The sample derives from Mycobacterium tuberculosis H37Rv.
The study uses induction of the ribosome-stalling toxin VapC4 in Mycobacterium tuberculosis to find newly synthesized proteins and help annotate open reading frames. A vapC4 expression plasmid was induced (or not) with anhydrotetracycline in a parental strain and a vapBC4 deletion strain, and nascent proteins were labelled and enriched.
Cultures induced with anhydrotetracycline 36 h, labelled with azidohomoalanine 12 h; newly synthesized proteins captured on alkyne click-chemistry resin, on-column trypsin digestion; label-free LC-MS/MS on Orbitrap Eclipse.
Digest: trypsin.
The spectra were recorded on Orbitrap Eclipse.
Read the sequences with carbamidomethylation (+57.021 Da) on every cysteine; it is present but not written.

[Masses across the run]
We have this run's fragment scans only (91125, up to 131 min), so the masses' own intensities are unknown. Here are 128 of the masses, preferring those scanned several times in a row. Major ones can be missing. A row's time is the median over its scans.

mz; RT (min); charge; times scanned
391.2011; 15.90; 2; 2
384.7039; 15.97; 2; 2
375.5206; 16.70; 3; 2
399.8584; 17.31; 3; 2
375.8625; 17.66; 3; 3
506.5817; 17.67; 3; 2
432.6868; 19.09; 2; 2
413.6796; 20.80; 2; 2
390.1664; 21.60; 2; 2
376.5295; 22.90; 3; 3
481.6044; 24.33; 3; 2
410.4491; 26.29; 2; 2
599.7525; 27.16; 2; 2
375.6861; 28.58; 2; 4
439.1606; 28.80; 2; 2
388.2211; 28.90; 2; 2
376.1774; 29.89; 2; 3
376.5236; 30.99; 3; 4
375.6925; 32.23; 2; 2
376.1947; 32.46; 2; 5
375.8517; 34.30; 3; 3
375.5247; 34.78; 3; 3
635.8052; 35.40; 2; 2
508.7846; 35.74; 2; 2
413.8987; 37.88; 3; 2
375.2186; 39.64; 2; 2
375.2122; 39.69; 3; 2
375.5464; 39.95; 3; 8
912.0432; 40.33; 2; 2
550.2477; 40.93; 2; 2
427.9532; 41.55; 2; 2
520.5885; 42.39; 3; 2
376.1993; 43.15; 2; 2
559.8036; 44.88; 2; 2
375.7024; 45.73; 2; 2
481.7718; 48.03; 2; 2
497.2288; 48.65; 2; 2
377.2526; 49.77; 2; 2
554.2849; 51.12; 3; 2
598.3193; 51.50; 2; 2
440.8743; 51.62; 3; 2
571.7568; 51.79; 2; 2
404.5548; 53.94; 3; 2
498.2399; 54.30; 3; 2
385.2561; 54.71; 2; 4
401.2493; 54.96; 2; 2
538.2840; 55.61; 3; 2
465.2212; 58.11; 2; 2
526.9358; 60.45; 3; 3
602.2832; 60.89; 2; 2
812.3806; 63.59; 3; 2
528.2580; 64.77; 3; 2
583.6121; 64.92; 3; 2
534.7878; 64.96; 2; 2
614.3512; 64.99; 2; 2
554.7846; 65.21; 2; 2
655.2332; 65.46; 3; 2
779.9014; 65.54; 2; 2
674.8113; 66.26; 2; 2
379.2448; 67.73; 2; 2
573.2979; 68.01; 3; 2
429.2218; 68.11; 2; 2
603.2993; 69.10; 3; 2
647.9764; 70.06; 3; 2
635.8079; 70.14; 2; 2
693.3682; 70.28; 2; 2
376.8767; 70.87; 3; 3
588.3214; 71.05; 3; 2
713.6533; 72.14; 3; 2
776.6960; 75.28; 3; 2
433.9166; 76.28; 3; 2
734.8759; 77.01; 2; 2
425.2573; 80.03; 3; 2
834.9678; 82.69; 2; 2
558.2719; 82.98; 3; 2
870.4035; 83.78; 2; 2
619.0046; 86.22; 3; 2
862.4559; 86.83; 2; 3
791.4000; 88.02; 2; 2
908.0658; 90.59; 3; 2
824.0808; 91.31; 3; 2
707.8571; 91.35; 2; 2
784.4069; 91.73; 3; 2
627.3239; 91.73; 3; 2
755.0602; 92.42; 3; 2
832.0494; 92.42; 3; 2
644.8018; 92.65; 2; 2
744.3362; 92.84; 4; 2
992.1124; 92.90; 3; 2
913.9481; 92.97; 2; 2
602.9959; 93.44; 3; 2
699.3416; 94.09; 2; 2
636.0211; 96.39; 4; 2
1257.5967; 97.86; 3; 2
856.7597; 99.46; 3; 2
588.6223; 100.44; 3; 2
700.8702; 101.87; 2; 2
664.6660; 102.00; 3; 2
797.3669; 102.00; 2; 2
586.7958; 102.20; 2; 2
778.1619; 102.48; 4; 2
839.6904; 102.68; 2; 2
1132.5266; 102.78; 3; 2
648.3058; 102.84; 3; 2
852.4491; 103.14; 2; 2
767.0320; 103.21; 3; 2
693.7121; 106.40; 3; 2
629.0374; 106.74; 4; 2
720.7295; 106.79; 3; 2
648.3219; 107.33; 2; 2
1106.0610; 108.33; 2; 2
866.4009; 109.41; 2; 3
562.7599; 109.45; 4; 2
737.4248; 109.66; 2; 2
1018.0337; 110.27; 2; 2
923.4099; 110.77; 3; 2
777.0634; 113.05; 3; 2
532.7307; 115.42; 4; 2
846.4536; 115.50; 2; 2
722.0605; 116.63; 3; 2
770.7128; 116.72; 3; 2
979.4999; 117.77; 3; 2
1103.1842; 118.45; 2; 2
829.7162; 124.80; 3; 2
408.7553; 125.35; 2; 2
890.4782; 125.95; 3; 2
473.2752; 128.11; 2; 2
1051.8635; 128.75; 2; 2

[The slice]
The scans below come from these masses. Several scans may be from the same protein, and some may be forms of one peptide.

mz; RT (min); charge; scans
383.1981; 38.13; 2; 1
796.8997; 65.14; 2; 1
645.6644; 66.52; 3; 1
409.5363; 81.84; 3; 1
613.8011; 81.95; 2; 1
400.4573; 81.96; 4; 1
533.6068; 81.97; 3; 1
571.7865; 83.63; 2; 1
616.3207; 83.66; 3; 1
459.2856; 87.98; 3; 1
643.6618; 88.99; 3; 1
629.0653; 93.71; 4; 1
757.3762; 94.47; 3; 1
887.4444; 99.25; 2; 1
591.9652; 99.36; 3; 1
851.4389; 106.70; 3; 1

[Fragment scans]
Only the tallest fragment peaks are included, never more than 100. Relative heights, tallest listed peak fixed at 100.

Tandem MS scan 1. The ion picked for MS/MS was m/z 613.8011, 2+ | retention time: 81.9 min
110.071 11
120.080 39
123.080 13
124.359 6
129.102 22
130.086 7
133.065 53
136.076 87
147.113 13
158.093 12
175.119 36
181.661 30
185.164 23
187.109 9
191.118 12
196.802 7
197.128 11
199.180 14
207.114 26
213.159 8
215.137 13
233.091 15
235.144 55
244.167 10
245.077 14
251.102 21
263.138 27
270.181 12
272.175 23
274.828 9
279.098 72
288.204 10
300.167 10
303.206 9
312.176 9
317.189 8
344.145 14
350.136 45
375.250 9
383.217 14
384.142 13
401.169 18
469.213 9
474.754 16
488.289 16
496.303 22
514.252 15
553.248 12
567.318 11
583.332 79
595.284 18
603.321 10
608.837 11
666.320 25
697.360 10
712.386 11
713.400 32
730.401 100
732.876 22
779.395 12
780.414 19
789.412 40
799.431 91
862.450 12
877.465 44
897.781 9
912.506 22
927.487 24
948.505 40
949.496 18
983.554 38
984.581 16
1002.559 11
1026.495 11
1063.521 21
What it could be:
1. YDAFFSLAHR (confidence 99%)
Protein: Cyclopropane mycolic acid synthase 1 (cmaA1, P9WPB7)
Identified fragments: 110.071 -> imm H, 120.080 -> imm F, 136.076 -> imm Y, 158.093 -> y1-NH3, 175.119 -> y1, 251.102 -> a2, 279.098 -> b2, 312.176 -> y2, 350.136 -> b3, 383.217 -> y3, 474.754 -> y8^2, 496.303 -> y4, 583.332 -> y5, 712.386 -> y6-H2O, 730.401 -> y6, 877.465 -> y7, 948.505 -> y8, 1063.521 -> y9

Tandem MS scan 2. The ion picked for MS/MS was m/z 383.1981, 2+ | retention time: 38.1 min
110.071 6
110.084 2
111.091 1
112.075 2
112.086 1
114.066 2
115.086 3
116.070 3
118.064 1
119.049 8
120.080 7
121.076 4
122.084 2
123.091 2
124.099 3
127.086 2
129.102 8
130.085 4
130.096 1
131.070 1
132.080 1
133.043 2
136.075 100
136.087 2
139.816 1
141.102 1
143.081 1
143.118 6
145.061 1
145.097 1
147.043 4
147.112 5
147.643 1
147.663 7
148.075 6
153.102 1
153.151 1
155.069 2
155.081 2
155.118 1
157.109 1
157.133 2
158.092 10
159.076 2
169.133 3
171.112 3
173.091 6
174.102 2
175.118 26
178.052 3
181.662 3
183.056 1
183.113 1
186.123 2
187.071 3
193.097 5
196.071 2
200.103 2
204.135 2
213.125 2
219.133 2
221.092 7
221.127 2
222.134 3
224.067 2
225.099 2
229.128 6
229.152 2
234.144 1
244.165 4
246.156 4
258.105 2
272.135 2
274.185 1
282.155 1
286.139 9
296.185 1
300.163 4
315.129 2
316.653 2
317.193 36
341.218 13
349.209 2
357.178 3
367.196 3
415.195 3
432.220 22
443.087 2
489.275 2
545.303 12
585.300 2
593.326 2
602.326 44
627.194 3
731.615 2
What it could be:
1. YGLDAAR (confidence 99%)
Protein: DoxX family protein (Rv3005c, I6YAV3)
Identified fragments: 112.086 -> imm R-NH3, 115.086 -> internal-AA-CO, 136.075 -> imm Y, 143.081 -> internal-AA, 143.118 -> internal-GL-CO, 157.109 -> y1-H2O, 158.092 -> y1-NH3, 159.076 -> internal-DA-CO, 171.112 -> internal-GL, 175.118 -> y1, 187.071 -> internal-DA, 193.097 -> a2, 221.092 -> b2, 229.128 -> y2-NH3, 246.156 -> y2, 286.139 -> internal-GLD, 300.163 -> y3-NH3, 317.193 -> y3, 357.178 -> internal-GLDA, 415.195 -> y4-NH3, 432.220 -> y4, 545.303 -> y5, 585.300 -> y6-NH3, 602.326 -> y6

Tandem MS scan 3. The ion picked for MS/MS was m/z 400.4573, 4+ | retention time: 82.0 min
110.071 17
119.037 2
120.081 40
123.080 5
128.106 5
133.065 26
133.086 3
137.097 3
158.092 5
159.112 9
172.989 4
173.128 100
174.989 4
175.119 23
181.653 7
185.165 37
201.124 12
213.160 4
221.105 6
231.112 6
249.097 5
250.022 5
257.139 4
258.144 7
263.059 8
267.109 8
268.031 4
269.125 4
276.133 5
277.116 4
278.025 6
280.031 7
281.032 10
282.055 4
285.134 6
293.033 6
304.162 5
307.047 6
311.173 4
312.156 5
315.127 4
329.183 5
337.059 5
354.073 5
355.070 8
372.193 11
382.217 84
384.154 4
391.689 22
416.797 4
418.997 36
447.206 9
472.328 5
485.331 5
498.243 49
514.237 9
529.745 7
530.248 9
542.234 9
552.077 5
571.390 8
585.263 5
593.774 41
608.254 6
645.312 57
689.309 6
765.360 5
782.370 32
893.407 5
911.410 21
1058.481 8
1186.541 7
What it could be:
1. IVSIGAFEHFGHER (confidence 99%)
Protein: Cyclopropane mycolic acid synthase 1 (cmaA1, P9WPB7)
Identified fragments: 110.071 -> imm H, 120.081 -> imm F, 158.092 -> y1-NH3, 173.128 -> internal-SI-CO, 175.119 -> y1, 185.165 -> a2, 201.124 -> internal-SI, 213.160 -> b2, 249.097 -> internal-EH-H2O, 257.139 -> internal-HF-CO, 258.144 -> internal-SIG, 267.109 -> internal-EH, 276.133 -> internal-GAF, 277.116 -> internal-FE, 285.134 -> internal-HF, 304.162 -> y2, 329.183 -> internal-SIGA, 391.689 -> y6^2, 447.206 -> y7-H2O^2, 498.243 -> y4, 529.745 -> y8^2, 530.248 -> y8^2 iso1, 585.263 -> y10-NH3^2, 593.774 -> y10^2, 645.312 -> y5, 782.370 -> y6, 893.407 -> y7-H2O, 911.410 -> y7, 1058.481 -> y8, 1186.541 -> y10

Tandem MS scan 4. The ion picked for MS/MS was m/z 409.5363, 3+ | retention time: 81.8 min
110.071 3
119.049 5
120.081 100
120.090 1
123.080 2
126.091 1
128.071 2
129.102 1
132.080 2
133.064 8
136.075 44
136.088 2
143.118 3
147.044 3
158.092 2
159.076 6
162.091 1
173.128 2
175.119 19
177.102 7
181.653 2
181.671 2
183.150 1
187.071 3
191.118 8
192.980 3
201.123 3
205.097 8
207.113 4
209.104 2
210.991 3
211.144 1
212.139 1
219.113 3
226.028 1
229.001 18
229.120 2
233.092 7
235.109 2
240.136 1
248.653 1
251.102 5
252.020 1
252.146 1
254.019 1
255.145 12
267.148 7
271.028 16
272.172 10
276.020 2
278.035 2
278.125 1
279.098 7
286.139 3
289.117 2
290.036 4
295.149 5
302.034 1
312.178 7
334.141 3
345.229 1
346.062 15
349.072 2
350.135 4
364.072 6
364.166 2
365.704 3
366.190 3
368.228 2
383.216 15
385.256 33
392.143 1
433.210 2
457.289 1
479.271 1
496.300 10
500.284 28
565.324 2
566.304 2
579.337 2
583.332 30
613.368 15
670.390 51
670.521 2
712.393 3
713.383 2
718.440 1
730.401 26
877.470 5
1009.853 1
Same neutral mass as scan 1, at another charge and at about the same time. The peaks in common include that scan's b3, y1, y2, y3, y4, y5, y6 and y7.
What it could be:
1. YDAFFSLAHR (confidence 99%)
Protein: Cyclopropane mycolic acid synthase 1 (cmaA1, P9WPB7)
Identified fragments: 110.071 -> imm H, 120.081 -> imm F, 136.075 -> imm Y, 158.092 -> y1-NH3, 159.076 -> internal-DA-CO, 173.128 -> internal-SL-CO, 175.119 -> y1, 187.071 -> internal-DA, 191.118 -> internal-AF-CO, 201.123 -> internal-SL, 207.113 -> internal-FS-CO, 209.104 -> internal-AH, 219.113 -> internal-AF, 235.109 -> internal-FS, 248.653 -> y4^2, 251.102 -> a2, 279.098 -> b2, 295.149 -> y2-NH3, 312.178 -> y2, 334.141 -> internal-DAF, 350.135 -> b3, 365.704 -> y6^2, 366.190 -> y3-NH3, 383.216 -> y3, 479.271 -> y4-NH3, 496.300 -> y4, 565.324 -> y5-H2O, 566.304 -> y5-NH3, 583.332 -> y5, 712.393 -> y6-H2O, 730.401 -> y6, 877.470 -> y7
Looks chimeric with: FGLDLPR (2+), giving 205.097 -> b2, 272.172 -> y2, 385.256 -> y3, 433.210 -> b4, 500.284 -> y4, 613.368 -> y5, 670.390 -> y6

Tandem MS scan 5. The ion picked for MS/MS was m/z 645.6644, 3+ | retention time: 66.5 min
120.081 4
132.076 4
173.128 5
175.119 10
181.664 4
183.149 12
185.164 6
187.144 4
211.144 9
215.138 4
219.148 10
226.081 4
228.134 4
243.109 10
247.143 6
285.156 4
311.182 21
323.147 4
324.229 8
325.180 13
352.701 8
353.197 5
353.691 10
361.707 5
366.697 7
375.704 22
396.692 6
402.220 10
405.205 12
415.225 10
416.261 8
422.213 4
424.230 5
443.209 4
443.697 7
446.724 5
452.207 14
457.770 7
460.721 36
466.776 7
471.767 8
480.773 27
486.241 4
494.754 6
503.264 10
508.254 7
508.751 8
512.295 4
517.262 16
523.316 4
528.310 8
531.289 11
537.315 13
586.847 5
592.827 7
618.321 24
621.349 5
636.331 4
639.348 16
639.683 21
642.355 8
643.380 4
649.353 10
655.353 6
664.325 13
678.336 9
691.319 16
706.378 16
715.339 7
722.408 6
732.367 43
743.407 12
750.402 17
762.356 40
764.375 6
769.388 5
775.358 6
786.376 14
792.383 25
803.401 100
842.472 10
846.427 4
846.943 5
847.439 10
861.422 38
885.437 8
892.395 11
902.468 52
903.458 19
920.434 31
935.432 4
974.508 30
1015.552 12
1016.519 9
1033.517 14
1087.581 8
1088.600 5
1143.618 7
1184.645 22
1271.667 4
What it could be:
1. NQANHVQQLVANSENLR (confidence 99%)
Protein: Cyclopropane mycolic acid synthase 1 (cmaA1, P9WPB7)
Identified fragments: 175.119 -> y1, 226.081 -> b2-NH3, 228.134 -> internal-VQ, 243.109 -> b2, 285.156 -> internal-VAN, 323.147 -> internal-ANH, 396.692 -> b7^2, 422.213 -> internal-ANHV, 452.207 -> b8-NH3^2, 460.721 -> b8^2, 508.254 -> b9-H2O^2, 508.751 -> b9-NH3^2, 517.262 -> b9^2, 531.289 -> y4, 618.321 -> y5, 715.339 -> y6-NH3, 732.367 -> y6, 786.376 -> y7-NH3, 803.401 -> y7, 846.943 -> y15^2, 847.439 -> y15^2 iso1, 885.437 -> y8-NH3, 902.468 -> y8, 920.434 -> b8, 1015.552 -> y9, 1033.517 -> b9, 1143.618 -> y10, 1271.667 -> y11

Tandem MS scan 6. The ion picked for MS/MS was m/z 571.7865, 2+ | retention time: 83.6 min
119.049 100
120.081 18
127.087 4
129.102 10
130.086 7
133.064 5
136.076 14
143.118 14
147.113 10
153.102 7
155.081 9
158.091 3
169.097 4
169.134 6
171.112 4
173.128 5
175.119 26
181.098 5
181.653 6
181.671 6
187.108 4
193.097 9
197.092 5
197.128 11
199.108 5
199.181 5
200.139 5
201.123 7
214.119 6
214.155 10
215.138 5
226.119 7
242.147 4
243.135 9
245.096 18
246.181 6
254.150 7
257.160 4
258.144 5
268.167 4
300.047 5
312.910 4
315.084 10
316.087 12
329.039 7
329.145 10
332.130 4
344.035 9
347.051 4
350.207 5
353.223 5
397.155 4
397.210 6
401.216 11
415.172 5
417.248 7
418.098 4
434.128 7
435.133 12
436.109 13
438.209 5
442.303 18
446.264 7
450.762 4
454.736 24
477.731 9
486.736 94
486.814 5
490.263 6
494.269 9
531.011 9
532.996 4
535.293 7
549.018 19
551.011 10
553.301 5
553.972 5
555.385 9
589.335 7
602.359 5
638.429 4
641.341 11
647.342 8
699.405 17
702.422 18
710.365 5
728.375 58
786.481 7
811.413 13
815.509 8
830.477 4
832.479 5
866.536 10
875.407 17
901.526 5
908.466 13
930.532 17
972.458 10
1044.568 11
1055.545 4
What it could be:
1. GLPM(+15.99)SFTFAR (confidence 99%)
Protein: Cyclopropane mycolic acid synthase 1 (cmaA1, P9WPB7)
Identified fragments: 120.081 -> imm F, 143.118 -> a2, 153.102 -> b2-H2O, 158.091 -> y1-NH3, 171.112 -> b2, 175.119 -> y1, 268.167 -> b3, 332.130 -> internal-PM(+15.99)S, 438.209 -> y7^2, 454.736 -> y8-CH4SO^2, 477.731 -> y8-H2O^2, 486.736 -> y8^2, 494.269 -> y4, 641.341 -> y5, 710.365 -> y6-H2O, 728.375 -> y6, 811.413 -> y7-CH4SO, 875.407 -> y7, 908.466 -> y8-CH4SO, 972.458 -> y8
Looks chimeric with: VNDLM(+15.99)LPVVK (2+), giving 147.113 -> y1, 214.119 -> b2, 246.181 -> y2, 329.145 -> b3, 442.303 -> y4, 555.385 -> y5, 702.422 -> y6, 815.509 -> y7, 930.532 -> y8

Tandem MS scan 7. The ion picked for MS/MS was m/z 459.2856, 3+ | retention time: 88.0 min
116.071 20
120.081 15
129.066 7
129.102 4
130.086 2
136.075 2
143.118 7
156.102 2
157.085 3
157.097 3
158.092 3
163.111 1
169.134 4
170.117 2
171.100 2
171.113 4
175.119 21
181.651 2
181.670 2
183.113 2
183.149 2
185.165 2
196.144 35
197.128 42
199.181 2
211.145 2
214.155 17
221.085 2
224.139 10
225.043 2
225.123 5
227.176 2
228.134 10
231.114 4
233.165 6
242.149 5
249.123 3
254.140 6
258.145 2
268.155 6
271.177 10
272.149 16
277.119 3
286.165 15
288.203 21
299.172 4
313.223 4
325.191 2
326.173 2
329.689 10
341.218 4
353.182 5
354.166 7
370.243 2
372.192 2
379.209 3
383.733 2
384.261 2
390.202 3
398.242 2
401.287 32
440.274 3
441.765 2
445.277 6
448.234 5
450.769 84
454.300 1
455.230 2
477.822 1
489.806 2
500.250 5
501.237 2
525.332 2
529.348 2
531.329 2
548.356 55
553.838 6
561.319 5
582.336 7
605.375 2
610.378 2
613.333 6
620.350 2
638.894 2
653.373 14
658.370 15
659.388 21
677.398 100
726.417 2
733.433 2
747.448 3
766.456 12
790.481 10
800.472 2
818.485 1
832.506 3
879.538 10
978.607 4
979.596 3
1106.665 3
What it could be:
1. VGLGAVLIAHGLQK (confidence 90%)
Protein: DoxX family protein (Rv3005c, I6YAV3)
Identified fragments: 129.102 -> a2, 130.086 -> y1-NH3, 157.097 -> b2, 258.145 -> y2-NH3, 370.243 -> y3-H2O, 383.733 -> y7^2, 398.242 -> b5, 440.274 -> y8^2, 445.277 -> y4, 489.806 -> y9^2, 525.332 -> y10^2, 553.838 -> y11^2, 582.336 -> y5, 610.378 -> y12^2, 638.894 -> y13^2, 653.373 -> y6, 766.456 -> y7, 879.538 -> y8, 978.607 -> y9, 1106.665 -> y11
Looks chimeric with: QIEFLIR (2+), giving 175.119 -> y1, 242.149 -> b2, 288.203 -> y2, 401.287 -> y3, 548.356 -> y4, 677.398 -> y5, 790.481 -> y6

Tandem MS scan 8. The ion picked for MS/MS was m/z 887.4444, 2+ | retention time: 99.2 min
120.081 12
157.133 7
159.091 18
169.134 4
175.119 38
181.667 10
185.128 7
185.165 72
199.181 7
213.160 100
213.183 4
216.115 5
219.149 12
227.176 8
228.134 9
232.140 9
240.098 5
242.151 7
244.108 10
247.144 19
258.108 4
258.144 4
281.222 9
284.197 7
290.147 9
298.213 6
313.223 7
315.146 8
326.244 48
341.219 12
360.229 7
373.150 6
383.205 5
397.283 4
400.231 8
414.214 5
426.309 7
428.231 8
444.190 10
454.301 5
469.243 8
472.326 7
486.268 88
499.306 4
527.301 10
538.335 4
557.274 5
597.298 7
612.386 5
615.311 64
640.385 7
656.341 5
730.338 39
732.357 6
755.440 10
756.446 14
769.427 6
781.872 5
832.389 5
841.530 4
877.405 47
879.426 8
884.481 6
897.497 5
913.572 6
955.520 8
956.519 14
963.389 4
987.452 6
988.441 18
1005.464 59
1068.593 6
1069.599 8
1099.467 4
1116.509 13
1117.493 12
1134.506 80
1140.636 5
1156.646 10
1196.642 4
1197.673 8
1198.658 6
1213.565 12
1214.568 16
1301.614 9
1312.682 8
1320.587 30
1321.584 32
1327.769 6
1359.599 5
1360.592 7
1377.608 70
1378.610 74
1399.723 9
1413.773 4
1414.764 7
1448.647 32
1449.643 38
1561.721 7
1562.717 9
What it could be:
1. VLLAGWEQFDEPVDR (confidence 99%)
Protein: Cyclopropane mycolic acid synthase 1 (cmaA1, P9WPB7)
Identified fragments: 120.081 -> imm F, 157.133 -> internal-LA-CO, 159.091 -> imm W, 175.119 -> y1, 185.128 -> internal-LA, 185.165 -> a2, 199.181 -> internal-LL-CO, 213.160 -> b2, 216.115 -> internal-GW-CO, 227.176 -> internal-LL, 240.098 -> internal-EQ-H2O, 242.151 -> internal-LAG, 244.108 -> internal-GW, 258.108 -> internal-EQ, 290.147 -> y2, 298.213 -> internal-LLA, 315.146 -> internal-AGW, 326.244 -> b3, 373.150 -> internal-GWE, 397.283 -> b4, 426.309 -> a5, 428.231 -> internal-LAGW, 444.190 -> internal-WEQ, 454.301 -> b5, 469.243 -> y4-NH3, 486.268 -> y4, 597.298 -> y5-H2O, 612.386 -> a6, 615.311 -> y5, 640.385 -> b6, 730.338 -> y6, 769.427 -> b7, 877.405 -> y7, 987.452 -> y8-H2O, 988.441 -> y8-NH3, 1005.464 -> y8, 1134.506 -> y9, 1320.587 -> y10, 1321.584 -> y10 iso1, 1359.599 -> y11-H2O, 1360.592 -> y11-NH3, 1377.608 -> y11, 1378.610 -> y11 iso1, 1448.647 -> y12, 1449.643 -> y12 iso1, 1561.721 -> y13, 1562.717 -> y13 iso1
Looks chimeric with: AGVFSDGALAEPADLIAR (2+), giving 228.134 -> b3, 472.326 -> y4, 755.440 -> y7, 884.481 -> y8, 955.520 -> y9

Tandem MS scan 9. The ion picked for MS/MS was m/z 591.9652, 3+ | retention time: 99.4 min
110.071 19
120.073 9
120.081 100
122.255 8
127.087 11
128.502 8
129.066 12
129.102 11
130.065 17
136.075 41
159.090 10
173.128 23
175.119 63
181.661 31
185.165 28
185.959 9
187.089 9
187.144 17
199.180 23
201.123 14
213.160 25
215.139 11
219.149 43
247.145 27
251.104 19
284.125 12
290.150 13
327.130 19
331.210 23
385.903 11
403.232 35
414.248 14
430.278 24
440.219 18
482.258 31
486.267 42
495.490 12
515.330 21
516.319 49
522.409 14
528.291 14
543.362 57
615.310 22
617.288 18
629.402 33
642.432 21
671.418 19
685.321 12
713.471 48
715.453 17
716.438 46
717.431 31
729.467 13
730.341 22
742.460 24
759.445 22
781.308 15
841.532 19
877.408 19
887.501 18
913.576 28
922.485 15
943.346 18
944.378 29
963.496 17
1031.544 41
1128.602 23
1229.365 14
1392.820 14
Same neutral mass as scan 8, at another charge and at about the same time. Shared peaks include that scan's b2, y1, y2, y4, y5, y6 and y7.
What it could be:
1. VLLAGWEQFDEPVDR (confidence 99%)
Protein: Cyclopropane mycolic acid synthase 1 (cmaA1, P9WPB7)
Identified fragments: 120.081 -> imm F, 159.090 -> imm W, 175.119 -> y1, 185.165 -> a2, 213.160 -> b2, 290.150 -> y2, 486.267 -> y4, 615.310 -> y5, 730.341 -> y6, 877.408 -> y7

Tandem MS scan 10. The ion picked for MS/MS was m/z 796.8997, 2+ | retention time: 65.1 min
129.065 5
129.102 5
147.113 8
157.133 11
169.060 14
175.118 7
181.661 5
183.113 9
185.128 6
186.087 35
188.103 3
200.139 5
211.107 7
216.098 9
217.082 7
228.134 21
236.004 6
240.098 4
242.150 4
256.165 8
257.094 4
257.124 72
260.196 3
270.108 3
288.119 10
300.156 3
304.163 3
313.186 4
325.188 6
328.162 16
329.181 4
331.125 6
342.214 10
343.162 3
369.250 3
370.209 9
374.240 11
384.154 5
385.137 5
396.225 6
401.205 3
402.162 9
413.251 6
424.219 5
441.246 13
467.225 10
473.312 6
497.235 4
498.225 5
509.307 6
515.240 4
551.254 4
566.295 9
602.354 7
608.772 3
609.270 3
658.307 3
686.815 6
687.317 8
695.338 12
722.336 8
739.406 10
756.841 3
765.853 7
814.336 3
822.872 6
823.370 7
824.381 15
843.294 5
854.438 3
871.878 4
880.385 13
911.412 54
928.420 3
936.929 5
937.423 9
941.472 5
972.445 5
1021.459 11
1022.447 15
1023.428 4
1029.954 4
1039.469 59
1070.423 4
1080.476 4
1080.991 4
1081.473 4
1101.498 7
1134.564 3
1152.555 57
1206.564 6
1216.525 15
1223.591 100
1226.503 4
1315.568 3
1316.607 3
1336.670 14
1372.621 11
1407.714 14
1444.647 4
What it could be:
1. GQAIALQSEEVYER (confidence 99%)
Protein: Cyclopropane mycolic acid synthase 1 (cmaA1, P9WPB7)
Identified fragments: 157.133 -> internal-AI-CO, 169.060 -> b2-NH3, 175.118 -> y1, 185.128 -> internal-AI, 186.087 -> b2, 188.103 -> internal-QS-CO, 216.098 -> internal-QS, 217.082 -> internal-SE, 240.098 -> b3-NH3, 242.150 -> internal-LQ, 256.165 -> internal-AIA, 257.124 -> b3, 304.163 -> y2, 313.186 -> internal-QAI, 342.214 -> a4, 369.250 -> internal-AIAL, 370.209 -> b4, 413.251 -> a5, 424.219 -> b5-NH3, 441.246 -> b5, 467.225 -> y3, 566.295 -> y4, 695.338 -> y5, 824.381 -> y6, 911.412 -> y7, 1021.459 -> y8-H2O, 1022.447 -> y8-NH3, 1039.469 -> y8, 1152.555 -> y9, 1206.564 -> y10-NH3, 1223.591 -> y10, 1336.670 -> y11, 1407.714 -> y12
Looks chimeric with: INTDALDNSAGVDCSDHEVNIK (3+), giving 147.113 -> y1, 228.134 -> b2, 260.196 -> y2, 329.181 -> b3, 374.240 -> y3, 473.312 -> y4, 602.354 -> y5, 739.406 -> y6, 854.438 -> y7, 941.472 -> y8, 1101.498 -> y9, 1216.525 -> y10, 1372.621 -> y12

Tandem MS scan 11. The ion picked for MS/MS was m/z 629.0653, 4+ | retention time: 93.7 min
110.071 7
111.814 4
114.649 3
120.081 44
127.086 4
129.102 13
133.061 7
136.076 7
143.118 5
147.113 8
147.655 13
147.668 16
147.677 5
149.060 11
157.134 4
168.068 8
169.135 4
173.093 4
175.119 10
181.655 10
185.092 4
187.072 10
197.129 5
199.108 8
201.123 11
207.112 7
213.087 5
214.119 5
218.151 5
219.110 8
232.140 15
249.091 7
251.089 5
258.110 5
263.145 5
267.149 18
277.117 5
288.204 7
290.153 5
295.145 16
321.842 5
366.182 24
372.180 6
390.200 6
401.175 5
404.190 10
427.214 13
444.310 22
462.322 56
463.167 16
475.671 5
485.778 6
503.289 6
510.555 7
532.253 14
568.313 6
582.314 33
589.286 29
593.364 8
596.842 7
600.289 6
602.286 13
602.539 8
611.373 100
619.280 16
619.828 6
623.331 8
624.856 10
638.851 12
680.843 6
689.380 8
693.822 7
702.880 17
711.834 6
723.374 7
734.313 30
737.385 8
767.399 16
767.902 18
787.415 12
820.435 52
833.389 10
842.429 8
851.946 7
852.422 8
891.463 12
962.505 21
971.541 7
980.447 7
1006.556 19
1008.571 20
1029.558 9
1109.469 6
What it could be:
1. DKGVALAHVSGQIQEFVDSGAGN(+0.98)GR (confidence 90%)
Protein: Broad-specificity linear acyl-CoA dehydrogenase FadE5 (fadE5, O53666)
Identified fragments: 110.071 -> imm H, 120.081 -> imm F, 175.119 -> y1, 232.140 -> y2, 258.110 -> y6-NH3^2, 404.190 -> y4, 532.253 -> y6, 582.314 -> b12^2, 619.280 -> y7, 638.851 -> b13^2, 702.880 -> b14^2, 734.313 -> y8, 767.399 -> b15^2, 767.902 -> b15^2 iso1, 833.389 -> y9, 980.447 -> y10, 1109.469 -> y11

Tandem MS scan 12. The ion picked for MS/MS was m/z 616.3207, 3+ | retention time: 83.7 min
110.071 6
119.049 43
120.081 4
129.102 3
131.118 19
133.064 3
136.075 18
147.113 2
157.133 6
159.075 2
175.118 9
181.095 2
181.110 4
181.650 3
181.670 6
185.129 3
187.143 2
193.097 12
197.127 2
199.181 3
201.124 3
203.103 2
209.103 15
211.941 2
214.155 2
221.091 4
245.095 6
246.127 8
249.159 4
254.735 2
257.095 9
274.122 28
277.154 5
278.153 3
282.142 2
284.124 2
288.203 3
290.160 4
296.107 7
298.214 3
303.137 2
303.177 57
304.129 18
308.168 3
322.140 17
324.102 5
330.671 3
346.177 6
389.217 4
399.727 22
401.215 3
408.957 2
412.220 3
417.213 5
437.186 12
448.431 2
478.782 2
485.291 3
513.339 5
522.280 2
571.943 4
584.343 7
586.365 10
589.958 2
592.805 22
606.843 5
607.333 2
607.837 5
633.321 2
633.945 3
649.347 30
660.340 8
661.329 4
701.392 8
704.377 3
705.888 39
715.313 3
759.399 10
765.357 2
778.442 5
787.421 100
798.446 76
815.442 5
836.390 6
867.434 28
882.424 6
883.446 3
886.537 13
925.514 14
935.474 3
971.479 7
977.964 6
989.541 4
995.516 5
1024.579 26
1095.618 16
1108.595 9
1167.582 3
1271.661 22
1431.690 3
What it could be:
1. LCYLIGRPDLVEDQR (confidence 98%)
Protein: Probable fatty acyl-CoA transferase Rv3272 (Rv3272, P96877)
Identified fragments: 136.075 -> imm Y, 175.118 -> y1, 246.127 -> a2, 274.122 -> b2, 303.177 -> y2, 437.186 -> b3, 592.805 -> y10^2, 649.347 -> y11^2, 705.888 -> y12^2, 759.399 -> y6, 787.421 -> y13^2, 867.434 -> y14^2, 971.479 -> y8, 1167.582 -> y10-NH3
Looks chimeric with: HAVFYEVLVR (2+), giving 209.103 -> b2, 778.442 -> y6, 925.514 -> y7, 1024.579 -> y8, 1095.618 -> y9

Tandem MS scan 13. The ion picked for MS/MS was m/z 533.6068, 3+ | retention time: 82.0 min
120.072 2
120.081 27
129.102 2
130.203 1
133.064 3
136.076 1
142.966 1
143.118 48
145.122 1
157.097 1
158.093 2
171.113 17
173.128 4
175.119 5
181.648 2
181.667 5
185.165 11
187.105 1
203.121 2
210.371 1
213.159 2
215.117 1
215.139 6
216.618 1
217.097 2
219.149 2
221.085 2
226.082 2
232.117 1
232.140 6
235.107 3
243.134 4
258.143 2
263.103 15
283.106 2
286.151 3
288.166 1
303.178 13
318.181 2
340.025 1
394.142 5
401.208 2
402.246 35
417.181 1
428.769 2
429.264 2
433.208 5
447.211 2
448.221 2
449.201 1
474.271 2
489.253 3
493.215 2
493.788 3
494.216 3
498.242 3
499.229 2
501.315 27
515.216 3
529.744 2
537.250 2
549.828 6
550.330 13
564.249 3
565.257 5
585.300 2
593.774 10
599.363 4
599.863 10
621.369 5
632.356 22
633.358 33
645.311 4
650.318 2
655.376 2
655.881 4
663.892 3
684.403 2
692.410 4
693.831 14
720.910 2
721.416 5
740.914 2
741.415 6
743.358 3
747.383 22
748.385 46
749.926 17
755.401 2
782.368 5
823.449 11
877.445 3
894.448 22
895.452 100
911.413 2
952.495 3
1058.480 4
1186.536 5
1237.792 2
Same neutral mass as scan 3, at another charge and at about the same time. The peaks in common include that scan's y4, y5, y6, y7, y8, y8^2, y10 and y10^2.
What it could be:
1. IVSIGAFEHFGHER (confidence 99%)
Protein: Cyclopropane mycolic acid synthase 1 (cmaA1, P9WPB7)
Identified fragments: 120.081 -> imm F, 158.093 -> y1-NH3, 175.119 -> y1, 185.165 -> a2, 213.159 -> b2, 286.151 -> y2-H2O, 498.242 -> y4, 529.744 -> y8^2, 565.257 -> y9^2, 593.774 -> y10^2, 645.311 -> y5, 650.318 -> y11^2, 693.831 -> y12^2, 743.358 -> y13^2, 782.368 -> y6, 911.413 -> y7, 1058.480 -> y8, 1186.536 -> y10
Looks chimeric with: AVFDMVVAGR (2+), giving 171.113 -> b2, 232.140 -> y2, 303.178 -> y3, 318.181 -> b3, 402.246 -> y4, 433.208 -> b4, 501.315 -> y5, 564.249 -> b5, 632.356 -> y6, 747.383 -> y7, 894.448 -> y8

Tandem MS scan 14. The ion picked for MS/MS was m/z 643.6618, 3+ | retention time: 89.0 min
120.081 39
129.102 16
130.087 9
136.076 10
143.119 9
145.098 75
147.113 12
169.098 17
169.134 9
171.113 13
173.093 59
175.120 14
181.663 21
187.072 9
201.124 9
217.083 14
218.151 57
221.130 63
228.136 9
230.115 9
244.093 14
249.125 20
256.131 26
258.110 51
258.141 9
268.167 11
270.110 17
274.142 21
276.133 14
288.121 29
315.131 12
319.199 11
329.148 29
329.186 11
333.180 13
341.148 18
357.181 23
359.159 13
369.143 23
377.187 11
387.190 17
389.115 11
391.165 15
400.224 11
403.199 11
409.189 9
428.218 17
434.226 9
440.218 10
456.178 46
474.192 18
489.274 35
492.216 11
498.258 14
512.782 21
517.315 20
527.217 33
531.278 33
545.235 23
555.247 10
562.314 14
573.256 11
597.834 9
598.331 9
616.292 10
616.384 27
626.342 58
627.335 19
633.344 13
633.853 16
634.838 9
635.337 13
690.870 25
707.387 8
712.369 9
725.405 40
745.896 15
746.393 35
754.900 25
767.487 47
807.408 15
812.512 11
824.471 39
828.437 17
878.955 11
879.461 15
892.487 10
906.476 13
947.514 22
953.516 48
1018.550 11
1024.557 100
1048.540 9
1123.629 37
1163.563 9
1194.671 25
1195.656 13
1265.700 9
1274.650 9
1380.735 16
What it could be:
1. TATFQDAAVAEVVHGVDAK (confidence 99%)
Protein: Broad-specificity linear acyl-CoA dehydrogenase FadE5 (fadE5, O53666)
Identified fragments: 120.081 -> imm F, 129.102 -> y1-H2O, 130.087 -> y1-NH3, 143.119 -> internal-AV-CO, 145.098 -> a2, 147.113 -> y1, 171.113 -> internal-AV, 173.093 -> b2, 187.072 -> internal-DA, 201.124 -> y2-NH3, 218.151 -> y2, 221.130 -> internal-TF-CO, 249.125 -> internal-TF, 256.131 -> b3-H2O, 258.110 -> internal-DAA, 274.142 -> b3, 333.180 -> y3, 357.181 -> internal-DAAV, 377.187 -> internal-TFQ, 391.165 -> internal-FQD, 403.199 -> b4-H2O, 409.189 -> internal-HGVD, 489.274 -> y5, 492.216 -> internal-TFQD, 512.782 -> y10^2, 562.314 -> y11^2, 597.834 -> y12^2, 598.331 -> y12^2 iso1, 626.342 -> y6, 633.344 -> y13^2, 690.870 -> y14^2, 707.387 -> y7-H2O, 725.405 -> y7, 745.896 -> y15-H2O^2, 746.393 -> y15-NH3^2, 754.900 -> y15^2, 824.471 -> y8, 828.437 -> y16^2, 878.955 -> y17^2, 879.461 -> y17^2 iso1, 953.516 -> y9, 1024.557 -> y10, 1123.629 -> y11, 1194.671 -> y12, 1265.700 -> y13, 1380.735 -> y14

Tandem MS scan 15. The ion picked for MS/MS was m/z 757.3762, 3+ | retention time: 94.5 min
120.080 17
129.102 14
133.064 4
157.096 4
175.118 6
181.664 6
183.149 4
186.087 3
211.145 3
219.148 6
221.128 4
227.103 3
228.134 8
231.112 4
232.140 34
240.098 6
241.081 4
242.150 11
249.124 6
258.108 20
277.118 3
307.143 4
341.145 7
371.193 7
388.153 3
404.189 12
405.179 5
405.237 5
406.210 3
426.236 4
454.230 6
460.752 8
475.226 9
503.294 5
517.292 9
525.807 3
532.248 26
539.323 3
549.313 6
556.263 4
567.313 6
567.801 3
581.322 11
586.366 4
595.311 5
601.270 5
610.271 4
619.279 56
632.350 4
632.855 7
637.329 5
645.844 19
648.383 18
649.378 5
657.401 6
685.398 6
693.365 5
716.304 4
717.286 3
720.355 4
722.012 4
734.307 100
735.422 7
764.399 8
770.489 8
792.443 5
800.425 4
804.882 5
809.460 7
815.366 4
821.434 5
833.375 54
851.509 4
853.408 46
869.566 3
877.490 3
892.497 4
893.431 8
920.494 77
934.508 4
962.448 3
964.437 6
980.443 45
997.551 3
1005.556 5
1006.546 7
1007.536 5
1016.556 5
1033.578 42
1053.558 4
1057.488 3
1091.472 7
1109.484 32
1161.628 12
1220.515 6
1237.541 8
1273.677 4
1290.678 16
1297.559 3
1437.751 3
Against scan 11, this peptide measures about 243.13 Da lighter. Recurring here: that scan's y2, y4, y6, y7, y8, y9, y10 and y11. Moved by the same mass, divided by the ion's charge: scan 11's b12^2 to 460.752 (b10^2 here), b13^2 to 517.292 (b11^2 here), b14^2 to 581.322 (b12^2 here), b15^2 to 645.844 (b13^2 here).
What it could be:
1. GVALAHVSGQIQEFVDSGAGN(+0.98)GR (confidence 98%)
Protein: Broad-specificity linear acyl-CoA dehydrogenase FadE5 (fadE5, O53666)
Identified fragments: 120.080 -> imm F, 129.102 -> a2, 157.096 -> b2, 175.118 -> y1, 186.087 -> internal-GQ, 228.134 -> b3, 232.140 -> y2, 240.098 -> internal-QE-H2O, 242.150 -> internal-QI, 249.124 -> internal-EF-CO, 258.108 -> internal-QE, 277.118 -> internal-EF, 371.193 -> internal-IQE, 404.189 -> y4, 405.179 -> internal-QEF, 460.752 -> b10^2, 475.226 -> y5, 517.292 -> b11^2, 532.248 -> y6, 549.313 -> b6, 581.322 -> b12^2, 601.270 -> y7-H2O, 610.271 -> y12-H2O^2, 619.279 -> y7, 637.329 -> b13-NH3^2, 645.844 -> b13^2, 648.383 -> b7, 717.286 -> y8-NH3, 734.307 -> y8, 792.443 -> b9, 815.366 -> y9-H2O, 833.375 -> y9, 892.497 -> a10, 920.494 -> b10, 980.443 -> y10, 1016.556 -> b11-NH3, 1033.578 -> b11, 1091.472 -> y11-H2O, 1109.484 -> y11, 1161.628 -> b12, 1220.515 -> y12-NH3, 1237.541 -> y12, 1290.678 -> b13, 1437.751 -> b14

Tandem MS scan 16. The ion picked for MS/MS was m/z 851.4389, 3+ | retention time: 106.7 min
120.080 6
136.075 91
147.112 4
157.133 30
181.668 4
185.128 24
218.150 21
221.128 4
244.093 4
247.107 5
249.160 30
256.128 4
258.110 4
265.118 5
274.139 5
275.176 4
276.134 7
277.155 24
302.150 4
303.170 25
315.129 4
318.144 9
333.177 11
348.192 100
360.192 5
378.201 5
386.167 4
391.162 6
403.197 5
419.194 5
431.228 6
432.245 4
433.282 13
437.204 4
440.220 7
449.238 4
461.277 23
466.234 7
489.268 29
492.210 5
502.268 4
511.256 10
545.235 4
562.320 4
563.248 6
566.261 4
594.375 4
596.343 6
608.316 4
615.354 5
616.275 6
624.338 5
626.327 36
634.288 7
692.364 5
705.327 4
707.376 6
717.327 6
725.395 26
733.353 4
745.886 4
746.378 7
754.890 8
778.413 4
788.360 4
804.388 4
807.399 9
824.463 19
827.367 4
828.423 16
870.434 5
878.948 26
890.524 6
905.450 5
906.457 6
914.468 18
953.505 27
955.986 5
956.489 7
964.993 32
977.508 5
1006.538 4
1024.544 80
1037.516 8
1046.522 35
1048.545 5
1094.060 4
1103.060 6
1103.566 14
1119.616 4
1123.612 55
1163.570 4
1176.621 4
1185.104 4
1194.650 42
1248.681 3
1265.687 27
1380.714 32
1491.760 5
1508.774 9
Relative to scan 14, this peptide measures about 623.33 Da heavier. The peaks in common include that scan's y10, y11, y12, y13, y14, y15^2, y16^2 and y17^2.
What it could be:
1. ALYLYTATFQDAAVAEVVHGVDAK (confidence 99%)
Protein: Broad-specificity linear acyl-CoA dehydrogenase FadE5 (fadE5, O53666)
Identified fragments: 120.080 -> imm F, 136.075 -> imm Y, 147.112 -> y1, 157.133 -> a2, 185.128 -> b2, 218.150 -> y2, 244.093 -> internal-QD, 247.107 -> internal-YT-H2O, 249.160 -> internal-LY-CO, 256.128 -> internal-TAT-H2O, 258.110 -> internal-DAA, 265.118 -> internal-YT, 274.139 -> internal-TAT, 276.134 -> internal-FQ, 277.155 -> internal-LY, 315.129 -> internal-QDA, 333.177 -> y3, 348.192 -> b3, 360.192 -> internal-LYT-H2O, 378.201 -> internal-LYT, 386.167 -> internal-QDAA, 391.162 -> internal-FQD, 432.245 -> y4, 433.282 -> a4, 437.204 -> internal-YTAT, 440.220 -> internal-YLY, 449.238 -> internal-LYTA, 461.277 -> b4, 489.268 -> y5, 492.210 -> internal-TFQD, 596.343 -> a5, 608.316 -> y6-H2O, 624.338 -> b5, 626.327 -> y6, 707.376 -> b6-H2O, 745.886 -> y15-H2O^2, 746.378 -> y15-NH3^2, 754.890 -> y15^2, 778.413 -> b7-H2O, 824.463 -> y8, 828.423 -> y16^2, 870.434 -> y17-NH3^2, 878.948 -> y17^2, 914.468 -> y18^2, 953.505 -> y9, 955.986 -> y19-H2O^2, 956.489 -> y19-H2O^2 iso1, 964.993 -> y19^2, 1006.538 -> y10-H2O, 1024.544 -> y10, 1037.516 -> y20-H2O^2, 1046.522 -> y20^2, 1094.060 -> y21-H2O^2, 1103.060 -> y21^2, 1103.566 -> y21^2 iso1, 1123.612 -> y11, 1194.650 -> y12, 1265.687 -> y13, 1380.714 -> y14, 1508.774 -> y15

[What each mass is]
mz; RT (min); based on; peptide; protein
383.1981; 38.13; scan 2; YGLDAAR; DoxX family protein (I6YAV3)
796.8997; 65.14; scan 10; GQAIALQSEEVYER; cmaA1
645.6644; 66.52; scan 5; NQANHVQQLVANSENLR; cmaA1
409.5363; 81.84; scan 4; YDAFFSLAHR; cmaA1
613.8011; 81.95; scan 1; YDAFFSLAHR; cmaA1
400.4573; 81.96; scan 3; IVSIGAFEHFGHER; cmaA1
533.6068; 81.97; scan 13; IVSIGAFEHFGHER; cmaA1
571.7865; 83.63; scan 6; GLPM(+15.99)SFTFAR; cmaA1
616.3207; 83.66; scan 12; LCYLIGRPDLVEDQR; Rv3272
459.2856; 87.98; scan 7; VGLGAVLIAHGLQK; DoxX family protein (I6YAV3)
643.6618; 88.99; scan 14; TATFQDAAVAEVVHGVDAK; fadE5
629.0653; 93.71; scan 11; DKGVALAHVSGQIQEFVDSGAGN(+0.98)GR; fadE5
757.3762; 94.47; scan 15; GVALAHVSGQIQEFVDSGAGN(+0.98)GR; fadE5
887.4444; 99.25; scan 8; VLLAGWEQFDEPVDR; cmaA1
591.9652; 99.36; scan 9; VLLAGWEQFDEPVDR; cmaA1
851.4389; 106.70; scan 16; ALYLYTATFQDAAVAEVVHGVDAK; fadE5

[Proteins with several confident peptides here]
- Scans 1, 3, 4, 5, 6, 8, 9, 10 and 13: 6 peptides of Cyclopropane mycolic acid synthase 1 (cmaA1, P9WPB7). These scans cover residues 98-114, 118-156, 181-190 and 248-261 of its 287 residues.
- Scans 2 and 7: 2 peptides of DoxX family protein (Rv3005c, I6YAV3). These scans cover residues 120-133 and 238-244 of its 279 residues.
- Scans 11, 14, 15 and 16: 4 peptides of Broad-specificity linear acyl-CoA dehydrogenase FadE5 (fadE5, O53666). These scans cover residues 367-390 and 465-489 of its 611 residues.